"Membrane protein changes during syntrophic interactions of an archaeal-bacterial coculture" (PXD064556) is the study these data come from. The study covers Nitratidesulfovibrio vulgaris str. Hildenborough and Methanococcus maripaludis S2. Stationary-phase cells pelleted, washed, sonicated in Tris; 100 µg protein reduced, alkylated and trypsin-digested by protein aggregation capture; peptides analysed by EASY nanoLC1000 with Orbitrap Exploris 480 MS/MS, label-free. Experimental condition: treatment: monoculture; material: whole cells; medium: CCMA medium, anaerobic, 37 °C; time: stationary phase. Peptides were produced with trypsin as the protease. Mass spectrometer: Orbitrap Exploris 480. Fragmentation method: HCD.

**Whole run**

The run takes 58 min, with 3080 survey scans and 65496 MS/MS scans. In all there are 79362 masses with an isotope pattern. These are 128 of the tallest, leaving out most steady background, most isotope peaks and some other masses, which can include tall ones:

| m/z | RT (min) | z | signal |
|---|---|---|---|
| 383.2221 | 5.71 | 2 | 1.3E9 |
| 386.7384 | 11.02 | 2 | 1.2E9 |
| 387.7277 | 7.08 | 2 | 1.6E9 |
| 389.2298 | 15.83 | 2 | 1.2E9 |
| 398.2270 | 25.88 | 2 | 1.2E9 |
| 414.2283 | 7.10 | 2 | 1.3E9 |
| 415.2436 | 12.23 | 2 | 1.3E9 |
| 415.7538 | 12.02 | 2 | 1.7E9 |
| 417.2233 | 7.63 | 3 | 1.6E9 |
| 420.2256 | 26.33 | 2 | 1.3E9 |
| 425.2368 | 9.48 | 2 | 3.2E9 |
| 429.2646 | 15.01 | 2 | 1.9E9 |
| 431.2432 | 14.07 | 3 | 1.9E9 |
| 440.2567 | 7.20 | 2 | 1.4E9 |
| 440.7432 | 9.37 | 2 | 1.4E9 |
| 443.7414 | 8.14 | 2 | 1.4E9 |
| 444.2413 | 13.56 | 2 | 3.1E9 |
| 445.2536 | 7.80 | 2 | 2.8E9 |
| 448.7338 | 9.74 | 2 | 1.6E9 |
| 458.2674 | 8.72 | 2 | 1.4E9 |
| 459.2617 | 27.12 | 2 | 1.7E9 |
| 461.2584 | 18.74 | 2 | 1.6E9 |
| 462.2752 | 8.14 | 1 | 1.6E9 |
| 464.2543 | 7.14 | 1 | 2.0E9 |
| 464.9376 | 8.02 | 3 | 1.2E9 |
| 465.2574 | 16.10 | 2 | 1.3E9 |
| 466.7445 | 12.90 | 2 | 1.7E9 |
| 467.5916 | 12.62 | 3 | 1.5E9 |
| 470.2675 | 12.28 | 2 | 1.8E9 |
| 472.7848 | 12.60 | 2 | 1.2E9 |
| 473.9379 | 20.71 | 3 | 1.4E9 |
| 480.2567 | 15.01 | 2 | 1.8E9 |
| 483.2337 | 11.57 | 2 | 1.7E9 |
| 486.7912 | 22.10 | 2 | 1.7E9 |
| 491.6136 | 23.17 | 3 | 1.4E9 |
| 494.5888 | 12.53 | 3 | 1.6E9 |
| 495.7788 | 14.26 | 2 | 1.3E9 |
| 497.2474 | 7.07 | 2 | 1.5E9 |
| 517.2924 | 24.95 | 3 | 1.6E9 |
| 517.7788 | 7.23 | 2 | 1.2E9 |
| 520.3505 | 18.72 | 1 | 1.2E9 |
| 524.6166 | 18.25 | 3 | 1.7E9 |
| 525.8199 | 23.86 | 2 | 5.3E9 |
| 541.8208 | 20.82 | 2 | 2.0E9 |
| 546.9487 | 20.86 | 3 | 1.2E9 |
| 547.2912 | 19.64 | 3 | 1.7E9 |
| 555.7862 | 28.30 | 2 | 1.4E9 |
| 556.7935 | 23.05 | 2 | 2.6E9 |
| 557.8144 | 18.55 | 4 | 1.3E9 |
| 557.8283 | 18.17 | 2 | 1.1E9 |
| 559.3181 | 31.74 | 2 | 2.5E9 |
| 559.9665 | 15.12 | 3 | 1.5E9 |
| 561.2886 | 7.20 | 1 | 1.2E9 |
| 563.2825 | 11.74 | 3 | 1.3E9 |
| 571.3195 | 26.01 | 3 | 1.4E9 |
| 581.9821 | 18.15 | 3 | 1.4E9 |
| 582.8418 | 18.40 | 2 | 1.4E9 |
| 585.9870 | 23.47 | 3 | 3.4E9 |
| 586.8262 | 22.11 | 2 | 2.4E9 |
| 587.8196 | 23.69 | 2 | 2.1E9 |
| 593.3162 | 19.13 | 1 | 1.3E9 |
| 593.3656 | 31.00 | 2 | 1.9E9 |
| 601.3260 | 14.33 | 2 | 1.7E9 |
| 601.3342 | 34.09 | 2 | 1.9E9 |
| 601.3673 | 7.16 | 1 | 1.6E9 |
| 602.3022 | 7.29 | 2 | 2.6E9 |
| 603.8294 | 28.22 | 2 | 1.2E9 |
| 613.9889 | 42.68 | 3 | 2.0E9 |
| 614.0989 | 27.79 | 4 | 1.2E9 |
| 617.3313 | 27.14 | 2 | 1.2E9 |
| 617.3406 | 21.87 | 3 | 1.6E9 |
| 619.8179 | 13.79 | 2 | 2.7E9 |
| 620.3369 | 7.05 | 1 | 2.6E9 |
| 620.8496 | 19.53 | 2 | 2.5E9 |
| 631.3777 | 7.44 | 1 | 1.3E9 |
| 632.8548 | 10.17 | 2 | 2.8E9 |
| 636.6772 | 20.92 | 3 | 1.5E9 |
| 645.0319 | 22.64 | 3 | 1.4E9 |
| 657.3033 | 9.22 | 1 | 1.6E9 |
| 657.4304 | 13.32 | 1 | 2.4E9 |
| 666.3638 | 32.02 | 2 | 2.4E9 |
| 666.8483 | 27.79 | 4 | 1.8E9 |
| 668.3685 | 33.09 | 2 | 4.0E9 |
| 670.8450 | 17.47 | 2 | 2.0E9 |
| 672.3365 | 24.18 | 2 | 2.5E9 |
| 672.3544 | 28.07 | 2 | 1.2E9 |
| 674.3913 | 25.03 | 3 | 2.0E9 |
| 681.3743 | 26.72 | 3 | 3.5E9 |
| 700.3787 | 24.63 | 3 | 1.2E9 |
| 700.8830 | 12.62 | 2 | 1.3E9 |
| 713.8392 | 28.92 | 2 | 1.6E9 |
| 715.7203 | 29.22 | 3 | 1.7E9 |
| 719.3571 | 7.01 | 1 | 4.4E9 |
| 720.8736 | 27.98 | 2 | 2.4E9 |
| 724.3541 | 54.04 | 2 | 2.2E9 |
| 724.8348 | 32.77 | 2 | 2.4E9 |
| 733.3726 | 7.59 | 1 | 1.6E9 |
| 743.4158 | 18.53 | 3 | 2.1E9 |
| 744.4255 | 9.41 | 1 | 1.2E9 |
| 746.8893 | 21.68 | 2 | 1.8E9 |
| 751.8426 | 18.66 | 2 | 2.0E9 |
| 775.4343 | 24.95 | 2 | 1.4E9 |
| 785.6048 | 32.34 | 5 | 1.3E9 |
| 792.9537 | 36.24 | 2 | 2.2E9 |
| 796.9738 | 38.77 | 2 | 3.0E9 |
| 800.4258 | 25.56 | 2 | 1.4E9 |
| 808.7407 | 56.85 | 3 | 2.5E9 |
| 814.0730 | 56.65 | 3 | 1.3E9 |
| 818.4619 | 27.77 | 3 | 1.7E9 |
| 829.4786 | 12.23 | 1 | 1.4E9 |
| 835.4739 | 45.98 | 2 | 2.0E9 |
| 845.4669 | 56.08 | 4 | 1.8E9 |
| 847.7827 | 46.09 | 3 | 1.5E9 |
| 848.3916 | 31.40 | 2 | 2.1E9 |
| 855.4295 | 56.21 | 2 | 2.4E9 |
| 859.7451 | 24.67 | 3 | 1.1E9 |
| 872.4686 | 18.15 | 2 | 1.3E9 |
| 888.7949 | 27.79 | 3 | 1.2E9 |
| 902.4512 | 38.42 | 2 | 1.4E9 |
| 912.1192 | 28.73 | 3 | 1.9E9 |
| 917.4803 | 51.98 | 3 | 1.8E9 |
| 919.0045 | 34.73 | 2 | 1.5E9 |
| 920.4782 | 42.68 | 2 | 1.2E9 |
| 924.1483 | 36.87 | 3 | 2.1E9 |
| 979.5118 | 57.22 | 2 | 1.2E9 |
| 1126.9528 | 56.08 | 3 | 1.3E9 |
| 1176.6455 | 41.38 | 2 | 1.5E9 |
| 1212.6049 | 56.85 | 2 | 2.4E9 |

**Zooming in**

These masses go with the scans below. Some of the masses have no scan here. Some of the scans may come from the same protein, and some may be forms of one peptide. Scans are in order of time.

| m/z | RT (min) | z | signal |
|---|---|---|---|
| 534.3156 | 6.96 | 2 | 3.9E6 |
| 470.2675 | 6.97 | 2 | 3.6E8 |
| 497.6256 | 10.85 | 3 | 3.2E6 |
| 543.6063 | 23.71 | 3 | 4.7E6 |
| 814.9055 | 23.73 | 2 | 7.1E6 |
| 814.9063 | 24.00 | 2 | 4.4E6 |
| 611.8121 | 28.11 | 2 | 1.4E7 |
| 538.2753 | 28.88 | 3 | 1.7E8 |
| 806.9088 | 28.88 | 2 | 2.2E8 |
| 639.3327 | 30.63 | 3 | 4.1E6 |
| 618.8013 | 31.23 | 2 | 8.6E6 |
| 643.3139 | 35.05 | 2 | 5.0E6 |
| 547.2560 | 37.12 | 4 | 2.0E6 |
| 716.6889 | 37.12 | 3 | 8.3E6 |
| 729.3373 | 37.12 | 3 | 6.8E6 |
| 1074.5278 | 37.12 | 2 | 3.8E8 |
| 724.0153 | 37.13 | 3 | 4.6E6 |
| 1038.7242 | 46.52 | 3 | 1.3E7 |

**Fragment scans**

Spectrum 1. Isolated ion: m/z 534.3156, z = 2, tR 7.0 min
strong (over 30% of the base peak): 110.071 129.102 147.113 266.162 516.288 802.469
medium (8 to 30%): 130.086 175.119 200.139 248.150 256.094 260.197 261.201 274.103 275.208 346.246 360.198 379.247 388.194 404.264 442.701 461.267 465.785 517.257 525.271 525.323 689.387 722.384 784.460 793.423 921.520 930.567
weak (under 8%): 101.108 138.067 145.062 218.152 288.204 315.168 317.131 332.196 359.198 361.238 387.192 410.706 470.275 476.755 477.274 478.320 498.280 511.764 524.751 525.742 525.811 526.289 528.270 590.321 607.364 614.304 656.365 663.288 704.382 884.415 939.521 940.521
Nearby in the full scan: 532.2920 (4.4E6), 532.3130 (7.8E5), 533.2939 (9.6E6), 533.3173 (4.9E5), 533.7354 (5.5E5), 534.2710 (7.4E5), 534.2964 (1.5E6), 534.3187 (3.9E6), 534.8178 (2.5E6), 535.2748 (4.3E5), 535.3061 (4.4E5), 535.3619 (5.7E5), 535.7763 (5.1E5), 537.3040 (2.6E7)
Likeliest peptide: HKIVEDAKK
Probability: 0.99
Interpreted peaks:
mz,ion
129.102,y(1)-H2O
802.469,y(7)
110.071,H immonium
147.113,y(1)
266.162,b(2)
930.567,y(8)
689.387,y(6)
793.423,b(7)
722.384,b(6)
346.246,y(3)
461.267,y(4)
130.086,y(1)-NH3
465.785,y(8)++
921.520,b(8)
248.150,b(2)-H2O
379.247,b(3)
275.208,y(2)
200.139,internal AK
784.460,y(7)-H2O
590.321,y(5)
361.238,b(3)-H2O
607.364,b(5)
704.382,b(6)-H2O
478.320,b(4)
101.108,K immonium
315.168,internal DAK

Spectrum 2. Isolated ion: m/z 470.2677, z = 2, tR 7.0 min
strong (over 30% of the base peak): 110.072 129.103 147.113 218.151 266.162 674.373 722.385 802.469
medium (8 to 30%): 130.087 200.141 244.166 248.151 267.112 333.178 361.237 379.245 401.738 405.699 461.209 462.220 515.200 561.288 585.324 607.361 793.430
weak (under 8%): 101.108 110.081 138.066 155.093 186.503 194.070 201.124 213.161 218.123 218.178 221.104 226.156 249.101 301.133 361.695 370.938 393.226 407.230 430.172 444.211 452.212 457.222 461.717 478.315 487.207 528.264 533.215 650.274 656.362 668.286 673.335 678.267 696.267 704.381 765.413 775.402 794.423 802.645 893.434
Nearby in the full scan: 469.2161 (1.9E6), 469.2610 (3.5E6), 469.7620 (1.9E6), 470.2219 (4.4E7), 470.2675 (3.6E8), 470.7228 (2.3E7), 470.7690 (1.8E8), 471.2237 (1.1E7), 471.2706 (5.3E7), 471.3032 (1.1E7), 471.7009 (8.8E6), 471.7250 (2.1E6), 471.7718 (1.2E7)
Against scan 1, the neutral mass is about 128.10 Da lighter. The peaks in common include that scan's b(2), b(3), b(4), b(5), b(6), b(7) and y(1). Moved by the same mass: scan 1's y(3) to 218.151 (y(2) here), y(4) to 333.178 (y(3) here), y(5) to 462.220 (y(4) here), y(6) to 561.288 (y(5) here), y(7) to 674.373 (y(6) here).
Likeliest peptide: HKIVEDAK
Probability: 0.99
Interpreted peaks:
mz,ion
218.151,y(2)
110.072,H immonium
674.373,y(6)
129.103,y(1)-H2O
722.385,b(6)
802.469,y(7)
266.162,b(2)
147.113,y(1)
561.288,y(5)
248.151,b(2)-H2O
130.087,y(1)-NH3
379.245,b(3)
793.430,b(7)
333.178,y(3)
361.237,b(3)-H2O
462.220,y(4)
607.361,b(5)
401.738,y(7)++
200.141,y(2)-H2O
656.362,y(6)-H2O
704.381,b(6)-H2O
478.315,b(4)
444.211,y(4)-H2O
361.695,b(6)++
201.124,y(2)-NH3
393.226,y(7)-NH3++
213.161,internal IV
101.108,K immonium

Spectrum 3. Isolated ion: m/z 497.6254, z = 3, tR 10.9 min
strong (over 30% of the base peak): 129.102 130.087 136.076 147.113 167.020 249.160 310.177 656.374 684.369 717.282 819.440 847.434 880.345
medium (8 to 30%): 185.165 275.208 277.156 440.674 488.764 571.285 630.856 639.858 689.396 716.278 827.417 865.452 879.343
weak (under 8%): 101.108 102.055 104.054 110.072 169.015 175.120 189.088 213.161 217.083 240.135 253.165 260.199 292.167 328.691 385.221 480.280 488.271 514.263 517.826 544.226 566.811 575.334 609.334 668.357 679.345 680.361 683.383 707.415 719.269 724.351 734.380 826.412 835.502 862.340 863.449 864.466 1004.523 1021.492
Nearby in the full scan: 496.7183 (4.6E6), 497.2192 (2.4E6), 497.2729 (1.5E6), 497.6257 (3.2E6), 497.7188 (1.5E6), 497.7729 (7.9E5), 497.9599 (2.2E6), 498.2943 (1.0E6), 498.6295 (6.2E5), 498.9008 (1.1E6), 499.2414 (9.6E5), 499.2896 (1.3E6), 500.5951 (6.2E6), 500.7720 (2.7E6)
Likeliest peptide: IVEDAKKGIFDKK
Probability: 0.99
Interpreted peaks:
mz,ion
129.102,y(1)-H2O
147.113,y(1)
656.374,b(6)
130.087,y(1)-NH3
185.165,a(2)
689.396,y(12)++
639.858,y(11)++
630.856,y(11)-H2O++
275.208,y(2)
213.161,b(2)
102.055,E immonium
517.826,y(9)++
707.415,y(6)
566.811,y(10)-NH3++
101.108,K immonium
575.334,y(10)++
835.502,y(7)
Further peaks fit a co-eluting peptide: LRDEGIYK (2+, m/z 497.27): y(2) 310.177, b(3) 385.221, y(4) 480.280, b(4) 514.263, b(5) 571.285, b(6) 684.369, y(6) 724.351, b(7) 847.434

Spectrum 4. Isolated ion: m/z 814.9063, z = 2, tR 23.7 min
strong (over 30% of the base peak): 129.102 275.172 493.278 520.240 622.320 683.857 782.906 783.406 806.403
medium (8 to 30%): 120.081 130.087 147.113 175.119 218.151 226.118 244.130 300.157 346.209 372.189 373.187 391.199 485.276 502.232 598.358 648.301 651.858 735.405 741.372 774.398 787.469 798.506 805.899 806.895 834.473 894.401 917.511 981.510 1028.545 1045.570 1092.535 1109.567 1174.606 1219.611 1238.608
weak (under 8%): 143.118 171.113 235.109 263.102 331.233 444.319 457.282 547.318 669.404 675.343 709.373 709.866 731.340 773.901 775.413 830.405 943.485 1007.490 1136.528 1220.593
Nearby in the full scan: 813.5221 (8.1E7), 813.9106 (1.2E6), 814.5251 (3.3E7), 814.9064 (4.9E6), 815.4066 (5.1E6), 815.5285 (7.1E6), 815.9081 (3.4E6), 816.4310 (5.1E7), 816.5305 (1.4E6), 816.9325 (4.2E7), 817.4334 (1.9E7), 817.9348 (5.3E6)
Likeliest peptide: FDKEQM[Oxidation]VIEFAGAK
Probability: 0.99
Interpreted peaks:
mz,ion
129.102,y(1)-H2O
783.406,precursor-CH4SO++ 13C
782.906,precursor-CH4SO++
683.857,y(12)++
520.240,b(4)
275.172,y(3)
622.320,y(6)
493.278,y(5)
735.405,y(7)
1109.567,y(10)
346.209,y(4)
1238.608,y(11)
834.473,y(8)
147.113,y(1)
917.511,y(9)-CH4SO
502.232,b(4)-H2O
651.858,y(12)-CH4SO++
1174.606,y(11)-CH4SO
981.510,y(9)
1045.570,y(10)-CH4SO
120.081,F immonium
805.899,precursor-H2O++
741.372,y(13)++
244.130,internal DK
648.301,b(5)
218.151,y(2)
391.199,b(3)
894.401,b(7)
130.087,y(1)-NH3
1092.535,y(10)-NH3
373.187,b(3)-H2O
731.340,b(6)-CH4SO
1007.490,b(8)
1220.593,y(11)-H2O
1136.528,b(9)
709.373,y(13)-CH4SO++
263.102,b(2)
675.343,y(12)-NH3++
830.405,b(7)-CH4SO
943.485,b(8)-CH4SO
235.109,a(2)

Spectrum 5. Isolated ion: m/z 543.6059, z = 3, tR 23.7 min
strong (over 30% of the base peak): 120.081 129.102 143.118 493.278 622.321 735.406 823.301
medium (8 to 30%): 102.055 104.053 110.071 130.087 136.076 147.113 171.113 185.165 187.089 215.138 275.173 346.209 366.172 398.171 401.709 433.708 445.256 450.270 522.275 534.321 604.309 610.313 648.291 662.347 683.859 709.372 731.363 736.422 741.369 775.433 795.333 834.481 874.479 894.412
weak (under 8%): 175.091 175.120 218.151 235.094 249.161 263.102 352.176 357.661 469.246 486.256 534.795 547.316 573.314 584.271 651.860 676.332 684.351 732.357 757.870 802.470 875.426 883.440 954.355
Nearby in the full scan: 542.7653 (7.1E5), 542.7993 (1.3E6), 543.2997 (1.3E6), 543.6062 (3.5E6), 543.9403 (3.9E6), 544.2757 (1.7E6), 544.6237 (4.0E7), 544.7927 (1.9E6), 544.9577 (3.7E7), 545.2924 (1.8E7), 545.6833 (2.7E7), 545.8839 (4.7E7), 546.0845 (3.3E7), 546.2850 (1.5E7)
The same neutral mass as scan 4, in a different charge state and at about the same time. Shared peaks include scan 4's y(3), y(4), y(5), y(6), y(7), y(8), y(12)++ and y(13)++.
Likeliest peptide: FDKEQM[Oxidation]VIEFAGAK
Probability: 0.99
Interpreted peaks:
mz,ion
120.081,F immonium
622.321,y(6)
129.102,y(1)-H2O
735.406,y(7)
493.278,y(5)
147.113,y(1)
398.171,b(6)++
795.333,b(6)
275.173,y(3)
741.369,y(13)++
346.209,y(4)
104.053,M immonium
522.275,precursor-CH4SO+++
604.309,y(6)-H2O
834.481,y(8)
683.859,y(12)++
130.087,y(1)-NH3
648.291,b(5)
102.055,E immonium
894.412,b(7)
709.372,y(13)-CH4SO++
263.102,b(2)
218.151,y(2)
651.860,y(12)-CH4SO++
732.357,y(13)-H2O++

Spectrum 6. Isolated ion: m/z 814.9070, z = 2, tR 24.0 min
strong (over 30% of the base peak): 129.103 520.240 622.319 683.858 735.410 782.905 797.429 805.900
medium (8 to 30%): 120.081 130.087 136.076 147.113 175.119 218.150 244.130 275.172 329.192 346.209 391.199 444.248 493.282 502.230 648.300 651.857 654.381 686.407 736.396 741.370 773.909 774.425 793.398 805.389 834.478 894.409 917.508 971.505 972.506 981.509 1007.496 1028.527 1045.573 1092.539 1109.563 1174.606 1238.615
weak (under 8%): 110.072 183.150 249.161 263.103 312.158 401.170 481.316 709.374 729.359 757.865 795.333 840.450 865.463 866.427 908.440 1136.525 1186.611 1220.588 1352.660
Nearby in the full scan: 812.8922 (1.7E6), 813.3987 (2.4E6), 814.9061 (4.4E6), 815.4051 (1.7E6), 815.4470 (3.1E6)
Same precursor as scan 4 and at about the same time. The peaks in common include that scan's y(6), y(7), y(8), y(9), y(10), y(11), y(12)++ and y(13)++.
Likeliest peptide: FDKEQM[Oxidation]VIEFAGAK
Probability: 0.99
Interpreted peaks:
mz,ion
129.103,y(1)-H2O
782.905,precursor-CH4SO++
683.858,y(12)++
805.900,precursor-H2O++
622.319,y(6)
735.410,y(7)
520.240,b(4)
1109.563,y(10)
147.113,y(1)
834.478,y(8)
1238.615,y(11)
493.282,y(5)
275.172,y(3)
1045.573,y(10)-CH4SO
1174.606,y(11)-CH4SO
981.509,y(9)
741.370,y(13)++
917.508,y(9)-CH4SO
651.857,y(12)-CH4SO++
346.209,y(4)
218.150,y(2)
391.199,b(3)
502.230,b(4)-H2O
648.300,b(5)
1007.496,b(8)
244.130,internal DK
130.087,y(1)-NH3
120.081,F immonium
1092.539,y(10)-NH3
894.409,b(7)
709.374,y(13)-CH4SO++
1136.525,b(9)
263.103,b(2)
1220.588,y(11)-H2O
795.333,b(6)

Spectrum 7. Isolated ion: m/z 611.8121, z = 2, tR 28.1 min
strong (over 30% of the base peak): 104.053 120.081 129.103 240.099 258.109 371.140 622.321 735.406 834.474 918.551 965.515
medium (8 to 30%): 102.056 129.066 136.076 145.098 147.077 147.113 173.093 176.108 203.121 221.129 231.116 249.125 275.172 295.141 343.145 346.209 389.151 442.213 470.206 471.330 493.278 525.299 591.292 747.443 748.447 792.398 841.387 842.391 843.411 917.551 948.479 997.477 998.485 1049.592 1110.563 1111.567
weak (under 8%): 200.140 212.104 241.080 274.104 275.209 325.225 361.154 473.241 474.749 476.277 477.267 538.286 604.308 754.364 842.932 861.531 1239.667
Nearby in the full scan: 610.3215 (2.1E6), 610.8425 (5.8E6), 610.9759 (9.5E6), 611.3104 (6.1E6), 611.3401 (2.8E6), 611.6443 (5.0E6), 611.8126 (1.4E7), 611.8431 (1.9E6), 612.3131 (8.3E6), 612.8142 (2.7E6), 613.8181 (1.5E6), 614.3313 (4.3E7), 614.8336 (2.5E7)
Compared with scan 5, the neutral mass is about 406.19 Da lighter. Recurring here: scan 5's y(1), y(3), y(4), y(5), y(6), y(7) and y(8). Shifted by that mass: that scan's b(6) to 389.151 (b(3) here).
Likeliest peptide: EQMVIEFAGAK
Probability: 0.99
Interpreted peaks:
mz,ion
735.406,y(7)
120.081,F immonium
965.515,y(9)
622.321,y(6)
834.474,y(8)
371.140,b(3)-H2O
129.103,y(1)-H2O
240.099,b(2)-H2O
104.053,M immonium
258.109,b(2)
493.278,y(5)
129.066,internal AG
275.172,y(3)
346.209,y(4)
203.121,internal MV-CO
102.056,a(1)
470.206,b(4)-H2O
147.113,y(1)
231.116,internal MV
389.151,b(3)
604.308,y(6)-H2O
361.154,a(3)
241.080,b(2)-NH3
538.286,y(10)-H2O++
200.140,y(2)-H2O
474.749,y(9)-NH3++
473.241,internal MVIE
Further peaks fit a co-eluting peptide: FTGDTAKIGVSYDMLGR (3+, m/z 610.98): b(2) 249.125, y(5) 591.292, y(7) 841.387, y(9) 997.477, y(10) 1110.563

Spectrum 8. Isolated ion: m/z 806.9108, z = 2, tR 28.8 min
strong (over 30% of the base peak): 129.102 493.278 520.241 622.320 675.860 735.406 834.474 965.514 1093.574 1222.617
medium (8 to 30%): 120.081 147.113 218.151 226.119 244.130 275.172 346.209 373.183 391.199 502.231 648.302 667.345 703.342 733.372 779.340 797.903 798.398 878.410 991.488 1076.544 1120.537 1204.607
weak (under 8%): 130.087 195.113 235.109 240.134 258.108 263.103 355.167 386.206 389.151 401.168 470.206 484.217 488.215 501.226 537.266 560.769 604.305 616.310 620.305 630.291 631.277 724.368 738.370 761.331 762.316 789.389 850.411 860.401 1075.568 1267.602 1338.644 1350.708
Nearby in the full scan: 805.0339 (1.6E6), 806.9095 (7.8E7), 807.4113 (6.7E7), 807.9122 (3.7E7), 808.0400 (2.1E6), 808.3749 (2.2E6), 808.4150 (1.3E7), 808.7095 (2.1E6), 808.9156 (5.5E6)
Against scan 5, this peptide measures about 15.99 Da lighter. Recurring here: scan 5's y(1), y(2), y(3), y(4), y(5), y(6), y(7) and y(8). Moved by the same mass, divided by the ion's charge: that scan's b(6) to 779.340, b(7) to 878.410, y(12)++ to 675.860, y(13)++ to 733.372.
Likeliest peptide: FDKEQMVIEFAGAK
Probability: 0.99
Interpreted peaks:
mz,ion
129.102,y(1)-H2O
675.860,y(12)++
1093.574,y(10)
965.514,y(9)
1222.617,y(11)
834.474,y(8)
735.406,y(7)
520.241,b(4)
622.320,y(6)
493.278,y(5)
733.372,y(13)++
502.231,b(4)-H2O
275.172,y(3)
346.209,y(4)
1076.544,y(10)-NH3
798.398,precursor-NH3++
648.302,b(5)
244.130,internal DK
391.199,b(3)
120.081,F immonium
779.340,b(6)
797.903,precursor-H2O++
878.410,b(7)
147.113,y(1)
218.151,y(2)
1204.607,y(11)-H2O
991.488,b(8)
1120.537,b(9)
667.345,y(12)-NH3++
263.103,b(2)
1350.708,y(12)
130.087,y(1)-NH3
1075.568,y(10)-H2O
631.277,b(5)-NH3
620.305,a(5)
860.401,b(7)-H2O
724.368,y(13)-H2O++
235.109,a(2)
1267.602,b(10)
762.316,b(6)-NH3
761.331,b(6)-H2O
389.151,internal EQM
850.411,a(7)
630.291,b(5)-H2O
560.769,b(9)++
1338.644,b(11)
258.108,internal EQ
604.305,y(6)-H2O
488.215,internal EQMV
386.206,internal KEQ

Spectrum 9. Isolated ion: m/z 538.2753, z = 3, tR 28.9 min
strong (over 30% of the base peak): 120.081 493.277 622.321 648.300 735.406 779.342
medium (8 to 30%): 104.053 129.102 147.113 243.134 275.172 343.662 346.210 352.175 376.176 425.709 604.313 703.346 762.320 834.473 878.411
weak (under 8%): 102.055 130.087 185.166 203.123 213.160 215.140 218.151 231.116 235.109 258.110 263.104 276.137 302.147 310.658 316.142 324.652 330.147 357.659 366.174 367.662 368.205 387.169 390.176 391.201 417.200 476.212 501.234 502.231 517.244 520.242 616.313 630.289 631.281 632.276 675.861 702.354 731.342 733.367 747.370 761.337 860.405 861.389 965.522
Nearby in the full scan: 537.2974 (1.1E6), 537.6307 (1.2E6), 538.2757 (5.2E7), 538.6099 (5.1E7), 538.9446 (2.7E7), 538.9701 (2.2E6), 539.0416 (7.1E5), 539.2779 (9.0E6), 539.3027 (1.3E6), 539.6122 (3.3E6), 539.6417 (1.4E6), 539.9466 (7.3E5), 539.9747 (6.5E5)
Same neutral mass as scan 8, at another charge and at about the same time. The peaks in common include that scan's y(4), y(5), y(6), y(7), y(8), y(9), y(12)++ and y(13)++.
Likeliest peptide: FDKEQMVIEFAGAK
Probability: 0.99
Interpreted peaks:
mz,ion
735.406,y(7)
622.321,y(6)
779.342,b(6)
493.277,y(5)
120.081,F immonium
648.300,b(5)
275.172,y(3)
104.053,M immonium
834.473,y(8)
346.210,y(4)
878.411,b(7)
129.102,y(1)-H2O
604.313,y(6)-H2O
762.320,b(6)-NH3
147.113,y(1)
243.134,internal IE
502.231,b(4)-H2O
520.242,b(4)
631.281,b(5)-NH3
324.652,b(5)++
102.055,E immonium
761.337,b(6)-H2O
235.109,a(2)
218.151,y(2)
390.176,b(6)++
733.367,y(13)++
185.166,internal VI-CO
861.389,b(7)-NH3
215.140,internal IE-CO
391.201,b(3)
965.522,y(9)
860.405,b(7)-H2O
630.289,b(5)-H2O
263.104,b(2)
675.861,y(12)++
316.142,b(5)-NH3++
258.110,internal EQ
276.137,internal FAG
231.116,internal MV
517.244,internal KEQM
368.205,y(7)++
501.234,internal DKEQ
203.123,internal MV-CO
213.160,internal VI
130.087,y(1)-NH3

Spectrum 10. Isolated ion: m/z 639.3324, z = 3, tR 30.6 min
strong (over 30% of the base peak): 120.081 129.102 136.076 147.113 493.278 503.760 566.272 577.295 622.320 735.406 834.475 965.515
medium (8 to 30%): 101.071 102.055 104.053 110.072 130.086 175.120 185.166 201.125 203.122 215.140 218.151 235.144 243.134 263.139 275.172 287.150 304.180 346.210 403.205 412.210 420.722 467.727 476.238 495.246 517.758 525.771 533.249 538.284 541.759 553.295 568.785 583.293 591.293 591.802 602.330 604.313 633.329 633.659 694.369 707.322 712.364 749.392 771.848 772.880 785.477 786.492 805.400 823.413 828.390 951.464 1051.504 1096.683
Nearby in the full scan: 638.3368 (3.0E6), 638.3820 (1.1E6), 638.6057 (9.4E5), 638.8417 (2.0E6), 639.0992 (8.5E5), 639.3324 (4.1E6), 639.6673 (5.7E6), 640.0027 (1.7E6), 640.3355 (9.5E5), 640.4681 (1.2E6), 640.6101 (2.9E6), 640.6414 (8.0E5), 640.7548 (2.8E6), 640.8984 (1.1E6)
Against scan 8, the neutral mass is about 303.17 Da heavier. Recurring here: that scan's y(2), y(3), y(4), y(5), y(6), y(7), y(8) and y(9). Moved by the same mass, divided by the ion's charge: that scan's b(2) to 566.272 (b(4) here), b(3) to 694.369 (b(5) here), b(4) to 823.413 (b(6) here), b(5) to 951.464 (b(7) here), b(9)++ to 712.364 (b(11)++ here).
Likeliest peptide: FRFDKEQMVIEFAGAK
Probability: 0.99
Interpreted peaks:
mz,ion
735.406,y(7)
834.475,y(8)
129.102,y(1)-H2O
622.320,y(6)
120.081,F immonium
566.272,b(4)
965.515,y(9)
493.278,y(5)
147.113,y(1)
403.205,b(6)-H2O++
104.053,M immonium
476.238,b(7)++
275.172,y(3)
541.759,b(8)++
694.369,b(5)
823.413,b(6)
633.659,precursor-NH3+++
130.086,y(1)-NH3
412.210,b(6)++
805.400,b(6)-H2O
591.293,b(9)++
346.210,y(4)
201.125,y(2)-NH3
102.055,E immonium
467.727,b(7)-NH3++
287.150,b(2)-NH3
304.180,b(2)
951.464,b(7)
533.249,b(8)-NH3++
243.134,internal IE
712.364,b(11)++
604.313,y(6)-H2O
633.329,precursor-H2O+++
215.140,internal IE-CO
218.151,y(2)
538.284,y(10)-H2O++
101.071,Q immonium

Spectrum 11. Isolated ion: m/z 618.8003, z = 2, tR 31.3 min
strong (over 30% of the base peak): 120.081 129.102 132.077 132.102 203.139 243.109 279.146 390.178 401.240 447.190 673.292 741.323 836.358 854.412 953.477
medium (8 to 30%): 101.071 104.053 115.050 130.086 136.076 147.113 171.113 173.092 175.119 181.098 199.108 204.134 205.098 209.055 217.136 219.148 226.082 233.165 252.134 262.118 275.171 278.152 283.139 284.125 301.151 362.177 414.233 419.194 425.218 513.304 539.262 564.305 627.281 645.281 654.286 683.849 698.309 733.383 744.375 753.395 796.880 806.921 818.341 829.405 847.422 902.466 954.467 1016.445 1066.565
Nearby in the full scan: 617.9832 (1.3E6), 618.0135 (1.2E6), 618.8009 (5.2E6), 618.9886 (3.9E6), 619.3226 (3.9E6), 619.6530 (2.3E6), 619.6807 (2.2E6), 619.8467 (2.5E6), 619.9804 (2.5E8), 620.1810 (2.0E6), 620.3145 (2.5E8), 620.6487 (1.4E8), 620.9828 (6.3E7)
Likeliest peptide: FGGQPGEYPTAL
Probability: 0.99
Interpreted peaks:
mz,ion
120.081,F immonium
390.178,b(4)
243.109,internal GGQ
836.358,b(8)
401.240,y(4)
132.102,y(1)
447.190,internal PGEY
203.139,y(2)
673.292,b(7)
136.076,Y immonium
847.422,y(8)
205.098,b(2)
284.125,internal PGE
564.305,y(5)
1016.445,b(10)-H2O
283.139,internal GQP
829.405,y(8)-H2O
262.118,b(3)
818.341,b(8)-H2O
101.071,Q immonium

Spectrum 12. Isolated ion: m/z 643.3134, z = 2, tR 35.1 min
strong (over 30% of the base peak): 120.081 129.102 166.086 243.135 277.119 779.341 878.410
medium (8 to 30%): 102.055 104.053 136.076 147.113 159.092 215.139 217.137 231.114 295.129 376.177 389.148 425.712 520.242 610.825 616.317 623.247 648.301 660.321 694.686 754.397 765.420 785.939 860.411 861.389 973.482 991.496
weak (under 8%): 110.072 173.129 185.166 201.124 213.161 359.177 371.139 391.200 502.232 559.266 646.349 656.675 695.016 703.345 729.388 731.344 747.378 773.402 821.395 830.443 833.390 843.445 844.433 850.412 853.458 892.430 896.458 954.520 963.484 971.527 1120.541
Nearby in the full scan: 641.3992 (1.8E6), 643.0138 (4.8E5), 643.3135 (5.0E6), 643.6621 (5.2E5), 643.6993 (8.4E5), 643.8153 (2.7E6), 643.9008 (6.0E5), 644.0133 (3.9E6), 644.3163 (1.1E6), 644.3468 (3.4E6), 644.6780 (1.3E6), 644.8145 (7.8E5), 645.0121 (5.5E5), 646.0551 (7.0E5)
Relative to scan 9, this peptide measures about 327.19 Da lighter. The peaks in common include that scan's b(3), b(4), b(5), b(6) and b(7). Shifted by that mass: that scan's y(5) to 166.086 (y(1) here), y(6) to 295.129 (y(2) here).
Likeliest peptide: FDKEQMVIEF
Probability: 0.99
Interpreted peaks:
mz,ion
277.119,y(2)-H2O
878.410,b(7)
120.081,F immonium
166.086,y(1)
779.341,b(6)
243.135,internal IE
991.496,b(8)
102.055,E immonium
215.139,internal IE-CO
104.053,M immonium
648.301,b(5)
295.129,y(2)
861.389,b(7)-NH3
520.242,b(4)
389.148,internal EQM
973.482,b(8)-H2O
371.139,internal EQM-H2O
850.412,a(7)
502.232,b(4)-H2O
391.200,b(3)
185.166,internal VI-CO
1120.541,b(9)
213.161,internal VI
359.177,internal QMV

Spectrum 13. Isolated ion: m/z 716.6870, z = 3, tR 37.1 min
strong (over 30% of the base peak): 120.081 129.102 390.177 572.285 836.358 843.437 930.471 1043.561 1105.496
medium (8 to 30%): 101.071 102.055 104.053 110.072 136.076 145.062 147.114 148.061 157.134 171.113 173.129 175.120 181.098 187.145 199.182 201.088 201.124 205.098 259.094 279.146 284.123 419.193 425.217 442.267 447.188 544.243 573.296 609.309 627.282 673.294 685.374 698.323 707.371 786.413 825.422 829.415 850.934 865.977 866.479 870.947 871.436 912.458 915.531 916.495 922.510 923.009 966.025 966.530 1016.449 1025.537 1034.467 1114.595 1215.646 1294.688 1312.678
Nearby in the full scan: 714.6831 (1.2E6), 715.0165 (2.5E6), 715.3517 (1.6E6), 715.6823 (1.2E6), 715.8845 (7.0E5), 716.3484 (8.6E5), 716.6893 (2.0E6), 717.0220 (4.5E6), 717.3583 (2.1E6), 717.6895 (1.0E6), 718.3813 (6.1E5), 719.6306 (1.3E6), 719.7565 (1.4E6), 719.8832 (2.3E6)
Relative to scan 11, the neutral mass is about 911.45 Da heavier. Recurring here: that scan's b(2), b(4), b(7) and b(8). Shifted by that mass: that scan's y(1) to 1043.561 (y(9) here), y(2) to 1114.595 (y(10) here), y(4) to 1312.678 (y(12) here).
Likeliest peptide: FGGQPGEYPTALSGTIFYSR
Probability: 0.99
Interpreted peaks:
mz,ion
930.471,y(8)
572.285,y(4)
843.437,y(7)
120.081,F immonium
836.358,b(8)
390.177,b(4)
1105.496,b(11)
1043.561,y(9)
912.458,y(8)-H2O
786.413,y(6)
685.374,y(5)
136.076,Y immonium
447.188,internal PGEY
425.217,y(3)
102.055,E immonium
673.294,b(7)
284.123,internal PGE
205.098,b(2)
544.243,b(6)
1016.449,b(10)-H2O
175.120,y(1)
1114.595,y(10)
145.062,internal SG
1294.688,y(12)-H2O
825.422,y(7)-H2O
1034.467,b(10)
870.947,y(16)-H2O++
871.436,y(16)-NH3++
1215.646,y(11)
101.071,Q immonium
173.129,internal LS-CO
1025.537,y(9)-H2O
1312.678,y(12)
201.124,internal LS

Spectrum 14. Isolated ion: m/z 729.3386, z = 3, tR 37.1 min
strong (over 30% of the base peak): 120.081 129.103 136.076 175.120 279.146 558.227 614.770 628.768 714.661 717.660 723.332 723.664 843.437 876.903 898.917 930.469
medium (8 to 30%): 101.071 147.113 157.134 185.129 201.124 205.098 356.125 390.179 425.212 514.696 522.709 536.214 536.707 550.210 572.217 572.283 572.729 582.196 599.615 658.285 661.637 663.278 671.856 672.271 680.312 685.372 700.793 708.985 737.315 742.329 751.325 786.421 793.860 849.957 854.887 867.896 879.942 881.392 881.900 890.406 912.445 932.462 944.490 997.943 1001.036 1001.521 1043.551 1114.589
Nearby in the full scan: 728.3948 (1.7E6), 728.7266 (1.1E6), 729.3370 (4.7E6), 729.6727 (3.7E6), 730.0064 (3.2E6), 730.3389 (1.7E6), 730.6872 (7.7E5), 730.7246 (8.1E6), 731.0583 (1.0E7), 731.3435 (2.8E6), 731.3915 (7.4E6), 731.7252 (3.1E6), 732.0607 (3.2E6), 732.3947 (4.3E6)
Against scan 13, the neutral mass is about 37.95 Da heavier. The peaks in common include scan 13's y(3), y(4), y(5), y(6), y(7), y(8), y(9) and y(10).
Likeliest peptide: FGGQPGEYPTALSGTIFYSR with a calcium ion in place of two protons (+37.947 Da); the site is not settled
Probability: 0.90
Interpreted peaks:
mz,ion
723.664,precursor-NH3+++
120.081,F immonium
930.469,y(8)
723.332,precursor-H2O+++
843.437,y(7)
898.917,y(16)++
136.076,Y immonium
175.120,y(1)
1043.551,y(9)
572.283,y(4)
157.134,internal AL-CO
205.098,b(2)
390.179,b(4)
685.372,y(5)
890.406,y(16)-NH3++
1114.589,y(10)
786.421,y(6)
101.071,Q immonium
185.129,internal AL
680.312,y(19)+++
912.445,y(8)-H2O
425.212,y(3)
201.124,internal LS

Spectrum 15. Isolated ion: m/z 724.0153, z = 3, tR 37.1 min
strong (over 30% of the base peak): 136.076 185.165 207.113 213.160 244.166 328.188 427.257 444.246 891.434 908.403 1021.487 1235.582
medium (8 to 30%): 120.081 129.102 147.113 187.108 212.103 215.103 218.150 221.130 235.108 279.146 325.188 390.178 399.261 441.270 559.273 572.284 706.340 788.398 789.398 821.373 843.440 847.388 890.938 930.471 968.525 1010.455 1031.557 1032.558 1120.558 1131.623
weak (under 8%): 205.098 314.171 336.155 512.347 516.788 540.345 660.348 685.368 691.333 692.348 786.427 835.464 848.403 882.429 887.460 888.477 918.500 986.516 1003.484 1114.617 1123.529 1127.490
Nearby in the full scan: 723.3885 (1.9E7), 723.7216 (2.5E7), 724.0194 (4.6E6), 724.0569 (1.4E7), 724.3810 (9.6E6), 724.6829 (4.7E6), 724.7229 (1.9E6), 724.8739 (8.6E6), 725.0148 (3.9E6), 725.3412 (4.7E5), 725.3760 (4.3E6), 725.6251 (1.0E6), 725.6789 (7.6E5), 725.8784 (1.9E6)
Likeliest peptide: FGGQPGEYPTALSGTIFYSR and a sodium ion in place of a proton (+21.982 Da), position not fixed by the fragments
Probability: 0.40
Interpreted peaks:
mz,ion
136.076,Y immonium
120.081,F immonium
930.471,y(8)
890.938,y(16)++
843.440,y(7)
572.284,y(4)
390.178,b(4)
205.098,b(2)
685.368,y(5)
1127.490,b(11)

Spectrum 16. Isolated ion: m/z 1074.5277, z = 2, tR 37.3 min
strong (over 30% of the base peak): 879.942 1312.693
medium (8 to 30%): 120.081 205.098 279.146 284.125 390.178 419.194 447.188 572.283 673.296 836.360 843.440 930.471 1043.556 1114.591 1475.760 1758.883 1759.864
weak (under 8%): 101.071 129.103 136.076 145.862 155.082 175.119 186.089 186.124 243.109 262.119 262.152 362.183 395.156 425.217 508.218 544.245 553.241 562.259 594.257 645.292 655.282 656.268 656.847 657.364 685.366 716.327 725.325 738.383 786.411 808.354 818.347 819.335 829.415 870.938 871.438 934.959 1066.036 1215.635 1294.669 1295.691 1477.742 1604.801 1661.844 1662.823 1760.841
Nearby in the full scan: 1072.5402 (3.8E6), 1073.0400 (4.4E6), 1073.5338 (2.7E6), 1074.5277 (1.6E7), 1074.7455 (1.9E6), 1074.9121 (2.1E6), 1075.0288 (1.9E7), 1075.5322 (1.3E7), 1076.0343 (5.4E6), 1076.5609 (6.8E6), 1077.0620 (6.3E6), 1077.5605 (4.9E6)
Same neutral mass as scan 13, at another charge and at about the same time. Shared peaks include scan 13's y(5), y(6), y(7), y(8), y(9), y(10), y(11) and y(12).
Likeliest peptide: FGGQPGEYPTALSGTIFYSR
Probability: 0.99
Interpreted peaks:
mz,ion
1312.693,y(12)
879.942,y(16)++
447.188,internal PGEY
1475.760,y(13)
930.471,y(8)
1758.883,y(16)
390.178,b(4)
284.125,internal PGE
836.360,b(8)
1043.556,y(9)
572.283,y(4)
205.098,b(2)
673.296,b(7)
843.440,y(7)
1114.591,y(10)
120.081,F immonium
1215.635,y(11)
425.217,y(3)
362.183,a(4)
243.109,internal GGQ
871.438,y(16)-NH3++
262.152,y(2)
656.847,y(12)++
738.383,y(13)++
262.119,b(3)
818.347,b(8)-H2O
544.245,internal PGEYP
870.938,y(16)-H2O++
685.366,y(5)
656.268,b(7)-NH3
645.292,internal PGEYPT
819.335,b(8)-NH3
934.959,y(17)-H2O++
1294.669,y(12)-H2O
101.071,Q immonium
186.089,internal GQ
1604.801,y(14)
175.119,y(1)
155.082,internal PG
655.282,b(7)-H2O
136.076,Y immonium
786.411,y(6)

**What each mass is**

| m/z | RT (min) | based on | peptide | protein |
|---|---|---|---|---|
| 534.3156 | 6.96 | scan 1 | HKIVEDAKK | mtrH |
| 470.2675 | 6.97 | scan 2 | HKIVEDAK | mtrH |
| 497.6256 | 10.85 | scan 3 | IVEDAKKGIFDKK | mtrH |
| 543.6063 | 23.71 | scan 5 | FDKEQM[Oxidation]VIEFAGAK | mtrH |
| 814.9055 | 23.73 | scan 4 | FDKEQM[Oxidation]VIEFAGAK | mtrH |
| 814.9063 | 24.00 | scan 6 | FDKEQM[Oxidation]VIEFAGAK | mtrH |
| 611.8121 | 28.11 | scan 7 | EQMVIEFAGAK | mtrH |
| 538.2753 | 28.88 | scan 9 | FDKEQMVIEFAGAK | mtrH |
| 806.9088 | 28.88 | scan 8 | FDKEQMVIEFAGAK | mtrH |
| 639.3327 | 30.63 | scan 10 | FRFDKEQMVIEFAGAK | mtrH |
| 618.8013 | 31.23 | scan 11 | FGGQPGEYPTAL | mtrH |
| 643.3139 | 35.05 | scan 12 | FDKEQMVIEF | mtrH |
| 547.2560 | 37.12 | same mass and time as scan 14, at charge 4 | FGGQPGEYPTALSGTIFYSR with a calcium ion in place of two protons (+37.947 Da) (unlocalised) | mtrH |
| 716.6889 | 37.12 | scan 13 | FGGQPGEYPTALSGTIFYSR | mtrH |
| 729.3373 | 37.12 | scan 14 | FGGQPGEYPTALSGTIFYSR with a calcium ion in place of two protons (+37.947 Da) (unlocalised) | mtrH |
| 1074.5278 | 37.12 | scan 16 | FGGQPGEYPTALSGTIFYSR | mtrH |
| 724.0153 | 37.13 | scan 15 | FGGQPGEYPTALSGTIFYSR and a sodium ion in place of a proton (+21.982 Da), position not fixed by the fragments (only a guess) | mtrH, if the peptide is right |
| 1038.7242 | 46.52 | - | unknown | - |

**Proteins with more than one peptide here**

- Scans 1, 2, 3, 4, 5, 6, 7, 8, 9, 10, 11, 12, 13, 14 and 16: 9 peptides of Tetrahydromethanopterin S-methyltransferase subunit H (mtrH, Q6LWY7). These scans cover residues 2-52 of its 319 residues. Scan 15 may belong here too.